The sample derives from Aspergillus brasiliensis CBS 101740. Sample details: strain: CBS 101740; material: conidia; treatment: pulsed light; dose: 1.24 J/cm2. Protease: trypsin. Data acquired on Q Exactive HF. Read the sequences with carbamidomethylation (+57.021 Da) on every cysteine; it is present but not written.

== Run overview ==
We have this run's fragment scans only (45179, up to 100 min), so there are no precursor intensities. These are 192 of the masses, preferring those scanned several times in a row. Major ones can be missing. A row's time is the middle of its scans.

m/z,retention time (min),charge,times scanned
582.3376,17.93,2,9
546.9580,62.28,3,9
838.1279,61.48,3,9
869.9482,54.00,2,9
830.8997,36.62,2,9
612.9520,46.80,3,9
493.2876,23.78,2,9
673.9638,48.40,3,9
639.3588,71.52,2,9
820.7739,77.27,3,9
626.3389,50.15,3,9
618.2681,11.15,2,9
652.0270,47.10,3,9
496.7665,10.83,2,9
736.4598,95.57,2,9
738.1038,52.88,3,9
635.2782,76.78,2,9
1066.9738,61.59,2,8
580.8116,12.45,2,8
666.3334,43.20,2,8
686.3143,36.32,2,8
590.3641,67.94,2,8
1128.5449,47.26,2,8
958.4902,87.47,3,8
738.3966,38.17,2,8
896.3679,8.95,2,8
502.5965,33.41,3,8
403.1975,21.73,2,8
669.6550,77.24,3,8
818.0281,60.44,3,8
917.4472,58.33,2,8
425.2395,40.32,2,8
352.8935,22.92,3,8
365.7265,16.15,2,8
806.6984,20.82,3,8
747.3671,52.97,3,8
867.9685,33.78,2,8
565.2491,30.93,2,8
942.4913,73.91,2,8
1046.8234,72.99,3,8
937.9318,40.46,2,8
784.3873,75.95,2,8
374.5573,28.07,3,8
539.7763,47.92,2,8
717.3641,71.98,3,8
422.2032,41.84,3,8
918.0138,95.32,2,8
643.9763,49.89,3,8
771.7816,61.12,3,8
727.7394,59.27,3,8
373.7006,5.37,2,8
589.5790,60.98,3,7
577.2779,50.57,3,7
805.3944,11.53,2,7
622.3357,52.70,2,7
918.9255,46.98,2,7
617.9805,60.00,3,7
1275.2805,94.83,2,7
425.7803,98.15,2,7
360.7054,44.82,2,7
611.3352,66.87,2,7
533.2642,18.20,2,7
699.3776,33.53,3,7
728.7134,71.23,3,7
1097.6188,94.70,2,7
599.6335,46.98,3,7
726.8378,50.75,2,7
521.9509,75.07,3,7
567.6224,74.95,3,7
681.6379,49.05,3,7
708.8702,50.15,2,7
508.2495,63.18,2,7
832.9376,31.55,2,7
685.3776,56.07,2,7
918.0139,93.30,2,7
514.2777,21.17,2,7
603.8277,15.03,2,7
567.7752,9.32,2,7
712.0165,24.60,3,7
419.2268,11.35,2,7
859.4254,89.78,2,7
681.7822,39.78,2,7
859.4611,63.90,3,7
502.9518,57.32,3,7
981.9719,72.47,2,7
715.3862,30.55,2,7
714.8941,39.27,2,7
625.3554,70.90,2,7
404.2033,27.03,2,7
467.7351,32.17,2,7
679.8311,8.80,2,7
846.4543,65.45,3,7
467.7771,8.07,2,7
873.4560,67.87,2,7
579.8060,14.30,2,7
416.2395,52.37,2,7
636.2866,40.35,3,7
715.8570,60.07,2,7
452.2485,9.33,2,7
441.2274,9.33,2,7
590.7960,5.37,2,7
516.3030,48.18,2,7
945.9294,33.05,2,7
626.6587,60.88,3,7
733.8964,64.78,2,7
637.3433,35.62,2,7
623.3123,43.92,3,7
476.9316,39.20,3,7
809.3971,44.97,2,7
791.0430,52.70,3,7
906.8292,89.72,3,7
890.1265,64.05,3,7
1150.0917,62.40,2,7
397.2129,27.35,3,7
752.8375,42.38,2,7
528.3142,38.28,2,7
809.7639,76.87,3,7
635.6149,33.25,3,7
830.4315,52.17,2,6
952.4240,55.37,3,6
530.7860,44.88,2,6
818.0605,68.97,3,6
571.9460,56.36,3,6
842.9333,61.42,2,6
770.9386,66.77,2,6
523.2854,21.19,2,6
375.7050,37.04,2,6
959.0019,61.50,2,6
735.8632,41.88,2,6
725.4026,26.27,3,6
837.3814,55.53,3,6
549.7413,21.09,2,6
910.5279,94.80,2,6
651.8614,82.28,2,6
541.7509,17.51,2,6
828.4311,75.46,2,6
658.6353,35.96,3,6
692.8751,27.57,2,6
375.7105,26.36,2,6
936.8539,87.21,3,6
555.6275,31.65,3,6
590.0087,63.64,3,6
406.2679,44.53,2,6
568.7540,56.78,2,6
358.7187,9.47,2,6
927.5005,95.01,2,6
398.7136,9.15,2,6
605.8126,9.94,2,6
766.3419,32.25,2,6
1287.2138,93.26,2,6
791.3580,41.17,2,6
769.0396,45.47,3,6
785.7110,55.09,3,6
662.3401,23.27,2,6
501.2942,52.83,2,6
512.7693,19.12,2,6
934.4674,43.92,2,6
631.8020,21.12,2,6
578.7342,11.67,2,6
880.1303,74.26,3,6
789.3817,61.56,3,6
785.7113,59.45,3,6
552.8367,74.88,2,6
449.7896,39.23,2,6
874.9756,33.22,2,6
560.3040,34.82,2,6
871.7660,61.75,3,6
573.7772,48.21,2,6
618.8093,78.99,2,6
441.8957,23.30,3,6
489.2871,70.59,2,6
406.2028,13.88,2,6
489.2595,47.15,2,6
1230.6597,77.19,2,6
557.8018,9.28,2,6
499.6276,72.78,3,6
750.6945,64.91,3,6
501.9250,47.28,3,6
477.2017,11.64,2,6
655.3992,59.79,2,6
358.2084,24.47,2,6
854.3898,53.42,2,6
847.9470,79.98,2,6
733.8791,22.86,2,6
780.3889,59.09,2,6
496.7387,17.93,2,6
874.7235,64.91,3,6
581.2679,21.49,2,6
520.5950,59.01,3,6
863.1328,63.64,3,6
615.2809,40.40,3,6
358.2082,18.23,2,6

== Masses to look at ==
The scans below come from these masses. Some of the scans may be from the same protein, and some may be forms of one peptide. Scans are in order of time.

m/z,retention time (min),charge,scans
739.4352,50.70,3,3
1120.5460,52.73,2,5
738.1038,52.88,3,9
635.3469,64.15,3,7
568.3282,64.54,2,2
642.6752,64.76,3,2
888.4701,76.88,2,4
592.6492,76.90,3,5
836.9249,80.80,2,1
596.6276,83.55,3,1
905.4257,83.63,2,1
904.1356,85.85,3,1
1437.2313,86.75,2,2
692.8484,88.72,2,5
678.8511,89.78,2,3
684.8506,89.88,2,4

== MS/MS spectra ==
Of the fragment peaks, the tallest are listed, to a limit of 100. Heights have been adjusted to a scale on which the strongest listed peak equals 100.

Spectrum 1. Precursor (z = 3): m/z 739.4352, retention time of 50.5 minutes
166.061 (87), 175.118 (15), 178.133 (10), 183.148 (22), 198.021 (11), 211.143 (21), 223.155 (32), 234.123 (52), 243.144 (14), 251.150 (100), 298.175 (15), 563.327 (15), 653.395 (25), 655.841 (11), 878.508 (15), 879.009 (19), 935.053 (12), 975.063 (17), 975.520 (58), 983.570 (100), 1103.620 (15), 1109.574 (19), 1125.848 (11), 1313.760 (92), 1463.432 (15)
Leading candidate: IHPLSINKPLKPLSDW(+3.99)VVR, toss-up, 40%
Protein: Phosphatidylserine decarboxylase (ASPBRDRAFT_49221, A0A1L9U396), if the peptide is right
Assignments: y1 at 175.12, internal-PL-CO at 183.15, internal-PL at 211.14, a2 at 223.16, internal-NK at 243.14, b2 at 251.15, internal-PLS at 298.18, y4 at 563.33, internal-PLSINK at 653.40, y15++ at 878.51, y15++ isotope at 879.01, y16++ at 935.05, y17-NH3++ at 975.06, y8 at 975.52, y17++ at 983.57, y9 at 1103.62, y11 at 1313.76

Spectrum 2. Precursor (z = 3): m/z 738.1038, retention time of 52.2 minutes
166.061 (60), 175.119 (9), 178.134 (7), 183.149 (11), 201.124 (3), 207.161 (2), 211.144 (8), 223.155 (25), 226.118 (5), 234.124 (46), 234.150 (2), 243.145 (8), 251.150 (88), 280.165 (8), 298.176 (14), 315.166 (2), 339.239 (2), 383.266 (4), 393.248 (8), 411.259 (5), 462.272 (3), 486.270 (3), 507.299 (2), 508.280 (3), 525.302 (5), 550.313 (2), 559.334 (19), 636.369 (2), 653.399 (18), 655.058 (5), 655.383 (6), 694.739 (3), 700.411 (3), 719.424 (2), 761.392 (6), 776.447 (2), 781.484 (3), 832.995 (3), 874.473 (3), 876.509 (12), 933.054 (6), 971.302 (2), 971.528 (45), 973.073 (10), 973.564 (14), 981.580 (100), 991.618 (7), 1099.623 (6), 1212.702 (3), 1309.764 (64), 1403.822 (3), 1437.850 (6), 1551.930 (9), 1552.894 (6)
Leading candidate: IHPLSINKPLKPLSDWVVR, near certain, 99%
Protein: Phosphatidylserine decarboxylase (ASPBRDRAFT_49221, A0A1L9U396)
Assignments: y1 at 175.12, internal-PL-CO at 183.15, internal-LS at 201.12, internal-PL at 211.14, a2 at 223.16, internal-NK at 243.15, b2 at 251.15, internal-PLS-H2O at 280.17, internal-PLS at 298.18, internal-SIN at 315.17, internal-KPL at 339.24, internal-PLSI at 411.26, y8++ at 486.27, internal-PLSIN at 525.30, y9++ at 550.31, y4 at 559.33, internal-PLSINK at 653.40, y11++ at 655.38, y18+++ at 700.41, y12++ at 719.42, y6 at 761.39, y13++ at 776.45, y14++ at 833.00, y7 at 874.47, y15++ at 876.51, y16++ at 933.05, y8 at 971.53, y17-NH3++ at 973.07, y17++ at 981.58, y9 at 1099.62, y10 at 1212.70, y11 at 1309.76, y12 at 1437.85

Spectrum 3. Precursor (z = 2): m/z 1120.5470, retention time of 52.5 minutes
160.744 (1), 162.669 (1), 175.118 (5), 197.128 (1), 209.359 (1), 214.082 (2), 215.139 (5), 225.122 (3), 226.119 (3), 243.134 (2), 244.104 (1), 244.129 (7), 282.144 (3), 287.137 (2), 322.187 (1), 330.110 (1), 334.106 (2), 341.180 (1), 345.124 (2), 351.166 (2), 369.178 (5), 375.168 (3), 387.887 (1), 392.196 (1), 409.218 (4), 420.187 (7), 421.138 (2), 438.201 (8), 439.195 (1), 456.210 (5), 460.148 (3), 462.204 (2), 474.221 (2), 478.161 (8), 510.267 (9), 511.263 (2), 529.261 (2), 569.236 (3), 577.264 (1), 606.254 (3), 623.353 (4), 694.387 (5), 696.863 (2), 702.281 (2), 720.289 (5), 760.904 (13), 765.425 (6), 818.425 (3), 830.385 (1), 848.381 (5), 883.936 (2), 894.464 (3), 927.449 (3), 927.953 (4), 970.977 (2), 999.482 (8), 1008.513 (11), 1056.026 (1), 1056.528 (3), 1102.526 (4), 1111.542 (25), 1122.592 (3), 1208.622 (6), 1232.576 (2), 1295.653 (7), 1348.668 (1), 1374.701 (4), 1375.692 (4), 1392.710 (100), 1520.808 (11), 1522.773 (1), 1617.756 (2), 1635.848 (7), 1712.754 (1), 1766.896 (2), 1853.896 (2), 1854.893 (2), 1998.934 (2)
Leading candidate: EIGSSMDKPSSINEAAITSFR, near certain, 99%
Protein: Phosphatidylserine decarboxylase (ASPBRDRAFT_49221, A0A1L9U396)
Assignments: y1 at 175.12, a2 at 215.14, b2-H2O at 225.12, b2 at 243.13, internal-DK at 244.13, b3-H2O at 282.14, y2 at 322.19, internal-SMD at 334.11, internal-DKP at 341.18, b4-H2O at 369.18, internal-MDK at 375.17, y3-NH3 at 392.20, y3 at 409.22, internal-SSMD at 421.14, b5-H2O at 456.21, internal-SMDK at 462.20, b5 at 474.22, y4 at 510.27, y5 at 623.35, y6 at 694.39, y13++ at 696.86, b7-H2O at 702.28, b7 at 720.29, y14++ at 760.90, y7 at 765.43, y15++ at 818.43, b8-H2O at 830.39, b8 at 848.38, y16++ at 883.94, y8 at 894.46, y17++ at 927.45, y17++ isotope at 927.95, y18++ at 970.98, y19++ at 999.48, y9 at 1008.51, y20++ at 1056.03, y20++ isotope at 1056.53, p-H2O++ at 1111.54, y11 at 1208.62, b12 at 1232.58, y12 at 1295.65, y13-H2O at 1374.70, y13-NH3 at 1375.69, y13 at 1392.71, y14 at 1520.81, b16 at 1617.76, y15 at 1635.85, y16 at 1766.90, y17 at 1853.90, y17 isotope at 1854.89

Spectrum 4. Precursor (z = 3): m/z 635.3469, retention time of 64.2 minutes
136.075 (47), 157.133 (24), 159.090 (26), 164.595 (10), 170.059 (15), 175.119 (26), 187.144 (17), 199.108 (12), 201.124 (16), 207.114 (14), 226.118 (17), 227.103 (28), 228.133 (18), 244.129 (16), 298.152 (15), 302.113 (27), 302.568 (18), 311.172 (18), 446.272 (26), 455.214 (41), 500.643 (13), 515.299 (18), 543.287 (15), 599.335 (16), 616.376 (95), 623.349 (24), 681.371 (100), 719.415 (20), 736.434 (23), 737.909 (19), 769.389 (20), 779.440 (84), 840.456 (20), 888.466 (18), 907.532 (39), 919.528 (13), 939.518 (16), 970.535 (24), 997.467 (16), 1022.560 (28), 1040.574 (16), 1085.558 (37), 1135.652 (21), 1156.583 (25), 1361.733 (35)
Leading candidate: KWDIPELDKYGIISAR, near certain, 98%
Protein: Phosphatidylserine decarboxylase (ASPBRDRAFT_49221, A0A1L9U396)
Assignments: Y immonium at 136.08, W immonium at 159.09, y1 at 175.12, internal-PE-CO at 199.11, internal-IS at 201.12, internal-PE at 227.10, internal-DK at 244.13, b2-NH3 at 298.15, internal-WD at 302.11, y4 at 446.27, internal-DIPE at 455.21, a4 at 515.30, b4 at 543.29, y6 at 616.38, y12++ at 681.37, y13++ at 737.91, b6 at 769.39, y7 at 779.44, y15++ at 888.47, y8 at 907.53, y9 at 1022.56, y10 at 1135.65, y12 at 1361.73

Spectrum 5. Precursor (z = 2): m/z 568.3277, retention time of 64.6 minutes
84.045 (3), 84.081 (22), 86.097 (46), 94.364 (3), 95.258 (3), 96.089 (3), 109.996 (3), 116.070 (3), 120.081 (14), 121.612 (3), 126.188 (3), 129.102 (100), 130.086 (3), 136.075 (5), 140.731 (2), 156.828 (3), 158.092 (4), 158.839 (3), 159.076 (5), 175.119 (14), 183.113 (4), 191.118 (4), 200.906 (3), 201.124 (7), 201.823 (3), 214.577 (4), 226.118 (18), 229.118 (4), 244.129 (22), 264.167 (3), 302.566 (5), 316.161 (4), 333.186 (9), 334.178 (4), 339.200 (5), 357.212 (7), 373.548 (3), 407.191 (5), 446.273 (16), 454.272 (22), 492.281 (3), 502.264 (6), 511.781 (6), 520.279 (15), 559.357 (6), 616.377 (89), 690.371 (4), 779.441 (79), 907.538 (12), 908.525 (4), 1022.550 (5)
Compared with scan 4, this peptide measures about 768.38 Da lighter. Recurring here: scan 4's y1, y4, y6, y7, y8 and y9.
Leading candidate: LDKYGIISAR, near certain, 99%
Protein: Phosphatidylserine decarboxylase (ASPBRDRAFT_49221, A0A1L9U396)
Assignments: K-NH3 immonium at 84.08, L/I immonium at 86.10, Y immonium at 136.08, y1-NH3 at 158.09, internal-SA at 159.08, y1 at 175.12, a2 at 201.12, b2 at 229.12, internal-DK at 244.13, y3-NH3 at 316.16, y3 at 333.19, internal-YGI at 334.18, b3-H2O at 339.20, b3 at 357.21, internal-DKY at 407.19, y4 at 446.27, y8++ at 454.27, a4 at 492.28, b4-H2O at 502.26, y9++ at 511.78, b4 at 520.28, y5 at 559.36, y6 at 616.38, b6 at 690.37, y7 at 779.44, y8 at 907.54, y9 at 1022.55

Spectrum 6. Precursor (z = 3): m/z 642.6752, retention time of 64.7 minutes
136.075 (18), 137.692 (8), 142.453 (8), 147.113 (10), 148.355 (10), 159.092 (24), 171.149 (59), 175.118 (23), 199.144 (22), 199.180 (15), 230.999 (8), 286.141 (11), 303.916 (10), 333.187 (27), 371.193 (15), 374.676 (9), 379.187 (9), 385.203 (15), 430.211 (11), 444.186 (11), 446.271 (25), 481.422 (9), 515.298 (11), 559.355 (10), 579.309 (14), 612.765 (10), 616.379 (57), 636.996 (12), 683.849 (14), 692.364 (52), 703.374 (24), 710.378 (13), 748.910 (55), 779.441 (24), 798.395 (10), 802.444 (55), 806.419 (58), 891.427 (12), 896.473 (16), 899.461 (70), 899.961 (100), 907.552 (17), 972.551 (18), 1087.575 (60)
Compared with scan 4, the neutral mass is about 21.98 Da heavier. The peaks in common include that scan's y1, y4, y6 and y7. Moved by the same mass, divided by the ion's charge: scan 4's y12++ to 692.36, y13++ to 748.91, y15++ to 899.46.
Leading candidate: KWDIPELDKYGIISAR plus a sodium ion in place of a proton (+21.982 Da), site not determined, very likely, 90%
Protein: Phosphatidylserine decarboxylase (ASPBRDRAFT_49221, A0A1L9U396)
Assignments: Y immonium at 136.08, W immonium at 159.09, y1 at 175.12, y3 at 333.19, b6++ at 385.20, b3 at 430.21, y4 at 446.27, y5 at 559.36, y10++ at 579.31, y6 at 616.38, p-NH3+++ at 637.00, y12-NH3++ at 683.85, y12++ at 692.36, y13++ at 748.91, y7 at 779.44, y14++ at 806.42, y15++ at 899.46, y15++ isotope at 899.96

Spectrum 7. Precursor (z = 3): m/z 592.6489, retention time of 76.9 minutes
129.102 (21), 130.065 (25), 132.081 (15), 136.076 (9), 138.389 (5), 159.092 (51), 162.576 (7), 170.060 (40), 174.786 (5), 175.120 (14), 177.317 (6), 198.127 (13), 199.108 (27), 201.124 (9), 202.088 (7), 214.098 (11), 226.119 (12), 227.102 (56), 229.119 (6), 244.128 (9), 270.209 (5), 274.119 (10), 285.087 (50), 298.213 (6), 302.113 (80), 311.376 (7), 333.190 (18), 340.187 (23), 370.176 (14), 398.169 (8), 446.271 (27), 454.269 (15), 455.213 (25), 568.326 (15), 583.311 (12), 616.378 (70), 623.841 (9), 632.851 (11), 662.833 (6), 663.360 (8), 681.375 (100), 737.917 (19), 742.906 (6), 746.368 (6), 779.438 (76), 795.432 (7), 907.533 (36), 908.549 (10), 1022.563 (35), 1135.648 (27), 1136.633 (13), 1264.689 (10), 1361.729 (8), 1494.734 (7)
Relative to scan 4, this peptide measures about 128.09 Da lighter. The peaks in common include scan 4's y6, y7, y8, y9, y10, y12, y12++ and y13++.
Leading candidate: WDIPELDKYGIISAR, near certain, 99%
Protein: Phosphatidylserine decarboxylase (ASPBRDRAFT_49221, A0A1L9U396)
Assignments: Y immonium at 136.08, W immonium at 159.09, y1 at 175.12, internal-PE-CO at 199.11, internal-IS at 201.12, internal-PE at 227.10, internal-DI at 229.12, internal-DK at 244.13, a2 at 274.12, b2 at 302.11, y3 at 333.19, internal-IPE at 340.19, y4 at 446.27, y8++ at 454.27, internal-DIPE at 455.21, y10++ at 568.33, internal-PELDK at 583.31, y6 at 616.38, y11-H2O++ at 623.84, y11++ at 632.85, y12++ at 681.38, y13++ at 737.92, internal-PELDKY at 746.37, y7 at 779.44, y14++ at 795.43, y8 at 907.53, y9 at 1022.56, y10 at 1135.65, y11 at 1264.69, y12 at 1361.73

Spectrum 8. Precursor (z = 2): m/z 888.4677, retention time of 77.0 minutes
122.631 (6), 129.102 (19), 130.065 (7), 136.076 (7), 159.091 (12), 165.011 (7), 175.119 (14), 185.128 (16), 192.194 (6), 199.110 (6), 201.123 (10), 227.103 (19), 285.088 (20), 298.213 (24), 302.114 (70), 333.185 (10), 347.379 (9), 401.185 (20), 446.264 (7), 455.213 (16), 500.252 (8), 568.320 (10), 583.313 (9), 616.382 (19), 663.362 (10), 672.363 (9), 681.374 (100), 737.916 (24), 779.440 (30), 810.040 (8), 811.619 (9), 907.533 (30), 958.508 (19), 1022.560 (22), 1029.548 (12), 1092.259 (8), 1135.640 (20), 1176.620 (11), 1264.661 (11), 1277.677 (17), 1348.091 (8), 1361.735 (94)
Same neutral mass as scan 7, at another charge and at about the same time. Recurring here: that scan's y7, y8, y9, y10, y10++, y12, y12++ and y13++.
Leading candidate: WDIPELDKYGIISAR, near certain, 99%
Protein: Phosphatidylserine decarboxylase (ASPBRDRAFT_49221, A0A1L9U396)
Assignments: Y immonium at 136.08, W immonium at 159.09, y1 at 175.12, internal-IS at 201.12, internal-PE at 227.10, b2 at 302.11, y3 at 333.19, y4 at 446.26, internal-DIPE at 455.21, y10++ at 568.32, y6 at 616.38, y12-H2O++ at 672.36, y12++ at 681.37, y13++ at 737.92, y7 at 779.44, y8 at 907.53, y9 at 1022.56, y10 at 1135.64, y12 at 1361.74

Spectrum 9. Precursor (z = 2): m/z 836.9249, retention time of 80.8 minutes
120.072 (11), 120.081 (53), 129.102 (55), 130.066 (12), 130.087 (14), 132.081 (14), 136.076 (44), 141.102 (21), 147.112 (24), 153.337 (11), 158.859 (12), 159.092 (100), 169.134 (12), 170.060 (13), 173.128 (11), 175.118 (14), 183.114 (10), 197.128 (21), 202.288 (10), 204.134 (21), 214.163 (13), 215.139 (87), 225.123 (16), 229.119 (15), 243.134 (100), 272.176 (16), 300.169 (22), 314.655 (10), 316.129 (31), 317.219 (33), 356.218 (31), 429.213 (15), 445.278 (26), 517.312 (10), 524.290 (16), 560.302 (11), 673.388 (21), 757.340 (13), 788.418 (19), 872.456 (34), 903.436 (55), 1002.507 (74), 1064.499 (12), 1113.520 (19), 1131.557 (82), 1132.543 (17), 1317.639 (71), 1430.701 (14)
Leading candidate: ELLWEVDDLDQAVK, near certain, 99%
Protein: Phosphatidylserine decarboxylase (ASPBRDRAFT_49221, A0A1L9U396)
Assignments: y1-H2O at 129.10, y1-NH3 at 130.09, y1 at 147.11, W immonium at 159.09, a2 at 215.14, b2-H2O at 225.12, internal-EV at 229.12, b2 at 243.13, internal-LW-CO at 272.18, internal-LW at 300.17, internal-WE at 316.13, y3 at 317.22, b3 at 356.22, internal-LWE at 429.21, y4 at 445.28, b4-H2O at 524.29, y5 at 560.30, y6 at 673.39, y7 at 788.42, y8 at 903.44, y9 at 1002.51, y10 at 1131.56, y11 at 1317.64, y12 at 1430.70

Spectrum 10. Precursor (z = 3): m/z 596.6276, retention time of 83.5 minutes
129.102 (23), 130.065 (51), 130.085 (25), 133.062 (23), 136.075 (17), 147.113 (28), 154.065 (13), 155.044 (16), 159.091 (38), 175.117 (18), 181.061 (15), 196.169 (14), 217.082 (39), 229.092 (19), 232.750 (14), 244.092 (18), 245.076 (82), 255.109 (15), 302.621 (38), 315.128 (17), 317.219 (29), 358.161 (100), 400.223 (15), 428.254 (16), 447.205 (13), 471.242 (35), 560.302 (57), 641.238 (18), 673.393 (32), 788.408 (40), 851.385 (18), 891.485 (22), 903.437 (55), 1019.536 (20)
Relative to scan 9, the neutral mass is about 115.03 Da heavier. Shared peaks include scan 9's y1, y3, y5, y6, y7 and y8. Moved by the same mass: scan 9's b2 to 358.16 (b3 here), b3 to 471.24 (b4 here).
Leading candidate: DELLWEVDDLDQAVK, near certain, 99%
Protein: Phosphatidylserine decarboxylase (ASPBRDRAFT_49221, A0A1L9U396)
Assignments: y1-H2O at 129.10, y1-NH3 at 130.09, y1 at 147.11, W immonium at 159.09, a2 at 217.08, internal-DQ at 244.09, b2 at 245.08, internal-DQA at 315.13, y3 at 317.22, b3 at 358.16, y4-NH3 at 428.25, b4 at 471.24, y5 at 560.30, y6 at 673.39, y7 at 788.41, y8 at 903.44

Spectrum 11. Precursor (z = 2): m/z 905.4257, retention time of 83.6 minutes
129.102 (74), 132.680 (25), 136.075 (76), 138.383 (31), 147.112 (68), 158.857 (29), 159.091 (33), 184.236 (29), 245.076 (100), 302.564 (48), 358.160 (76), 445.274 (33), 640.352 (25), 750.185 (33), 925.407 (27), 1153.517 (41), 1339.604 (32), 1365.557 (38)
Compared with scan 10, the neutral mass is about 21.98 Da heavier. Shared peaks include scan 10's b2, b3 and y1. Shifted by that mass: that scan's y8 to 925.41.
Leading candidate: DELLWEVDDLDQAVK + a sodium ion in place of a proton (+21.982 Da) (site open), very likely, 90%
Protein: Phosphatidylserine decarboxylase (ASPBRDRAFT_49221, A0A1L9U396)
Assignments: y1-H2O at 129.10, y1 at 147.11, W immonium at 159.09, b2 at 245.08, b3 at 358.16, y4 at 445.27, y8 at 925.41, y10 at 1153.52, y11 at 1339.60, b11 at 1365.56

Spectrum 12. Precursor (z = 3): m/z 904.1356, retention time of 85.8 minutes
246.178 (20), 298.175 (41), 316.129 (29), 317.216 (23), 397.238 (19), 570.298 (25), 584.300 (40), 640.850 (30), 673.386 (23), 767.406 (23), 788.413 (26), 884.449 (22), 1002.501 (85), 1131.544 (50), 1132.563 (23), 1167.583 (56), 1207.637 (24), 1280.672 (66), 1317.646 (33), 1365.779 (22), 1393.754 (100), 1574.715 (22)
Relative to scan 10, the neutral mass is about 922.52 Da heavier. Recurring here: scan 10's y3, y6 and y7. Moved by the same mass: that scan's b2 to 1167.58 (b10 here), b3 to 1280.67 (b11 here), b4 to 1393.75 (b12 here).
Leading candidate: SPIVQELRDELLWEVDDLDQAVK, near certain, 99%
Protein: Phosphatidylserine decarboxylase (ASPBRDRAFT_49221, A0A1L9U396)
Assignments: y2 at 246.18, b3 at 298.18, internal-WE at 316.13, y3 at 317.22, b4 at 397.24, b10++ at 584.30, b11++ at 640.85, y6 at 673.39, y7 at 788.41, y9 at 1002.50, y10 at 1131.54, b10 at 1167.58, b11 at 1280.67, y11 at 1317.65, b12 at 1393.75

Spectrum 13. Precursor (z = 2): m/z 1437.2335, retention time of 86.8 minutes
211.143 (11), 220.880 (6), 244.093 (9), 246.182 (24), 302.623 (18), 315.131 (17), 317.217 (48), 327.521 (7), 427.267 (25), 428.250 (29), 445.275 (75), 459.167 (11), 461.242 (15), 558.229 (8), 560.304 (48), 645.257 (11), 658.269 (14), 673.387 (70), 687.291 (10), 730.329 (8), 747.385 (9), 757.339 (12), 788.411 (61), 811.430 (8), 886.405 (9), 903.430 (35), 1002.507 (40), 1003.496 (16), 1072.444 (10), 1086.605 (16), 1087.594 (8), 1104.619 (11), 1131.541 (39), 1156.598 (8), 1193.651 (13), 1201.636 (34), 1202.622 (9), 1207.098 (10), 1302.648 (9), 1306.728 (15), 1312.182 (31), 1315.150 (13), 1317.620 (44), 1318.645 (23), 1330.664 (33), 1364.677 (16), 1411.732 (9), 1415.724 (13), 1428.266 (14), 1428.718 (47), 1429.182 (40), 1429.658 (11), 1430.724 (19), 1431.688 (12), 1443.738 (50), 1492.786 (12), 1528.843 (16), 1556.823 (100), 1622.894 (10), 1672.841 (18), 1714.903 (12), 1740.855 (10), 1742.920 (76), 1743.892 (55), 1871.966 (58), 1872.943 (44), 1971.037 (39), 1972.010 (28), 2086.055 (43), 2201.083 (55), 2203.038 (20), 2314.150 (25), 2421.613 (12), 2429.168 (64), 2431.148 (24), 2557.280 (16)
Relative to scan 12, the neutral mass is about 163.07 Da heavier. Recurring here: scan 12's y2, y3, y6, y7, y9, y10 and y11. Shifted by that mass: scan 12's b3 to 461.24 (b4 here), b4 to 560.30 (b5 here), b10 to 1330.66 (b11 here), b11 to 1443.74 (b12 here), b12 to 1556.82 (b13 here).
Leading candidate: YSPIVQELRDELLWEVDDLDQAVK, near certain, 99%
Protein: Phosphatidylserine decarboxylase (ASPBRDRAFT_49221, A0A1L9U396)
Assignments: internal-PI at 211.14, internal-DQ at 244.09, y2 at 246.18, internal-DQA at 315.13, y3 at 317.22, y4-H2O at 427.27, y4-NH3 at 428.25, y4 at 445.28, b4 at 461.24, b5 at 560.30, y6 at 673.39, y7 at 788.41, y8-NH3 at 886.41, y8 at 903.43, y9 at 1002.51, b9 at 1086.61, y10 at 1131.54, b10 at 1201.64, y20++ at 1207.10, y22++ at 1312.18, y11 at 1317.62, b11 at 1330.66, p-NH3++ at 1428.72, y12 at 1430.72, b12 at 1443.74, a13 at 1528.84, b13 at 1556.82, y14 at 1672.84, a14 at 1714.90, b14 at 1742.92, b15 at 1871.97, b16 at 1971.04, b17 at 2086.06, b18 at 2201.08, b19 at 2314.15, b20 at 2429.17, b21 at 2557.28

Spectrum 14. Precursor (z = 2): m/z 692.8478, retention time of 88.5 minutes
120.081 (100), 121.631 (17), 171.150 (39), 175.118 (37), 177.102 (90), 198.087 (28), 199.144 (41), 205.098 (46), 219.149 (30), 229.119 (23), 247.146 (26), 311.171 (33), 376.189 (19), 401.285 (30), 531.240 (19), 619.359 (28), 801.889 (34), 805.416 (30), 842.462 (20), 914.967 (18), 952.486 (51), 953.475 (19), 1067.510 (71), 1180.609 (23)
Leading candidate: GFLDFADW(+31.99)LIR, very likely, 90%
Protein: Phosphatidylserine decarboxylase (ASPBRDRAFT_49221, A0A1L9U396)
Assignments: F immonium at 120.08, y1 at 175.12, a2 at 177.10, b2 at 205.10, internal-LD at 229.12, y3 at 401.29, y4 at 619.36, y6 at 805.42, y7 at 952.49, y8 at 1067.51, y9 at 1180.61

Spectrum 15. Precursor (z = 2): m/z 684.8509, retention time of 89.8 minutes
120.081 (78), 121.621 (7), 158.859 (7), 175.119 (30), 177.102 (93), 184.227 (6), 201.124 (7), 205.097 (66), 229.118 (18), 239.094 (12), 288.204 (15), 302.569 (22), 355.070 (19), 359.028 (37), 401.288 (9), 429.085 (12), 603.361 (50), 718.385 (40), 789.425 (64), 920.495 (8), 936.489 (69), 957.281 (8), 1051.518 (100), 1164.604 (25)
Relative to scan 14, this peptide measures about 15.99 Da lighter. The peaks in common include that scan's b2, y1 and y3. Shifted by that mass: scan 14's y4 to 603.36, y6 to 789.43, y7 to 936.49, y8 to 1051.52, y9 to 1164.60.
Leading candidate: GFLDFADW(+15.99)LIR, very likely, 90%
Protein: Phosphatidylserine decarboxylase (ASPBRDRAFT_49221, A0A1L9U396)
Assignments: F immonium at 120.08, y1 at 175.12, a2 at 177.10, internal-LD-CO at 201.12, b2 at 205.10, internal-LD at 229.12, y2 at 288.20, y3 at 401.29, y4 at 603.36, y5 at 718.39, y6 at 789.43, y7 at 936.49, y8 at 1051.52, y9 at 1164.60

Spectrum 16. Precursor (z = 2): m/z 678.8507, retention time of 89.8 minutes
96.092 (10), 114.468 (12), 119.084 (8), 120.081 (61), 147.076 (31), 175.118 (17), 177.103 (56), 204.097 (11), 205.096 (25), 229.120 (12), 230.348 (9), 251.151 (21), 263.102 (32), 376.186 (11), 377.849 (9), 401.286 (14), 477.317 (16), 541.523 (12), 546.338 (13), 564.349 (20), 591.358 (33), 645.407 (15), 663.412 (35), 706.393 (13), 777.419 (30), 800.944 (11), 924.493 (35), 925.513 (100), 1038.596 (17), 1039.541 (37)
Relative to scan 15, this peptide measures about 12.00 Da lighter. The peaks in common include scan 15's b2, y1 and y3. Shifted by that mass: scan 15's y4 to 591.36, y5 to 706.39, y6 to 777.42, y7 to 924.49.
Leading candidate: GFLDFADW(+3.99)LIR, very likely, 90%
Protein: Phosphatidylserine decarboxylase (ASPBRDRAFT_49221, A0A1L9U396)
Assignments: F immonium at 120.08, y1 at 175.12, a2 at 177.10, b2 at 205.10, internal-DF at 263.10, internal-FLD at 376.19, y3 at 401.29, y4 at 591.36, y5 at 706.39, y6 at 777.42, y7 at 924.49

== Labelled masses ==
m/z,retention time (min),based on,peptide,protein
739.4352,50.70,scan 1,IHPLSINKPLKPLSDW(+3.99)VVR (only a guess),"Phosphatidylserine decarboxylase (A0A1L9U396), if the peptide is right"
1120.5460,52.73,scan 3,EIGSSMDKPSSINEAAITSFR,Phosphatidylserine decarboxylase (A0A1L9U396)
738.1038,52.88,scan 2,IHPLSINKPLKPLSDWVVR,Phosphatidylserine decarboxylase (A0A1L9U396)
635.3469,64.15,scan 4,KWDIPELDKYGIISAR,Phosphatidylserine decarboxylase (A0A1L9U396)
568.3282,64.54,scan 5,LDKYGIISAR,Phosphatidylserine decarboxylase (A0A1L9U396)
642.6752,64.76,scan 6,KWDIPELDKYGIISAR with a sodium ion in place of a proton (+21.982 Da) (unlocalised),Phosphatidylserine decarboxylase (A0A1L9U396)
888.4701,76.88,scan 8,WDIPELDKYGIISAR,Phosphatidylserine decarboxylase (A0A1L9U396)
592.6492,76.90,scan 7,WDIPELDKYGIISAR,Phosphatidylserine decarboxylase (A0A1L9U396)
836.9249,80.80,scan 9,ELLWEVDDLDQAVK,Phosphatidylserine decarboxylase (A0A1L9U396)
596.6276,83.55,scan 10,DELLWEVDDLDQAVK,Phosphatidylserine decarboxylase (A0A1L9U396)
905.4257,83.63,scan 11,"DELLWEVDDLDQAVK plus a sodium ion in place of a proton (+21.982 Da), site not determined",Phosphatidylserine decarboxylase (A0A1L9U396)
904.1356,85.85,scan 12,SPIVQELRDELLWEVDDLDQAVK,Phosphatidylserine decarboxylase (A0A1L9U396)
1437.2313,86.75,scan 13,YSPIVQELRDELLWEVDDLDQAVK,Phosphatidylserine decarboxylase (A0A1L9U396)
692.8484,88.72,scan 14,GFLDFADW(+31.99)LIR,Phosphatidylserine decarboxylase (A0A1L9U396)
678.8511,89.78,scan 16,GFLDFADW(+3.99)LIR,Phosphatidylserine decarboxylase (A0A1L9U396)
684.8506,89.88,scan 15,GFLDFADW(+15.99)LIR,Phosphatidylserine decarboxylase (A0A1L9U396)

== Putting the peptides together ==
- Scans 2, 3, 4, 5, 6, 7, 8, 9, 10, 11, 12, 13, 14, 15 and 16: 10 peptides of Phosphatidylserine decarboxylase (ASPBRDRAFT_49221, A0A1L9U396). These scans cover residues 4-27, 31-57, 93-111 and 115-135 of its 437 residues. Scan 1 may belong here too.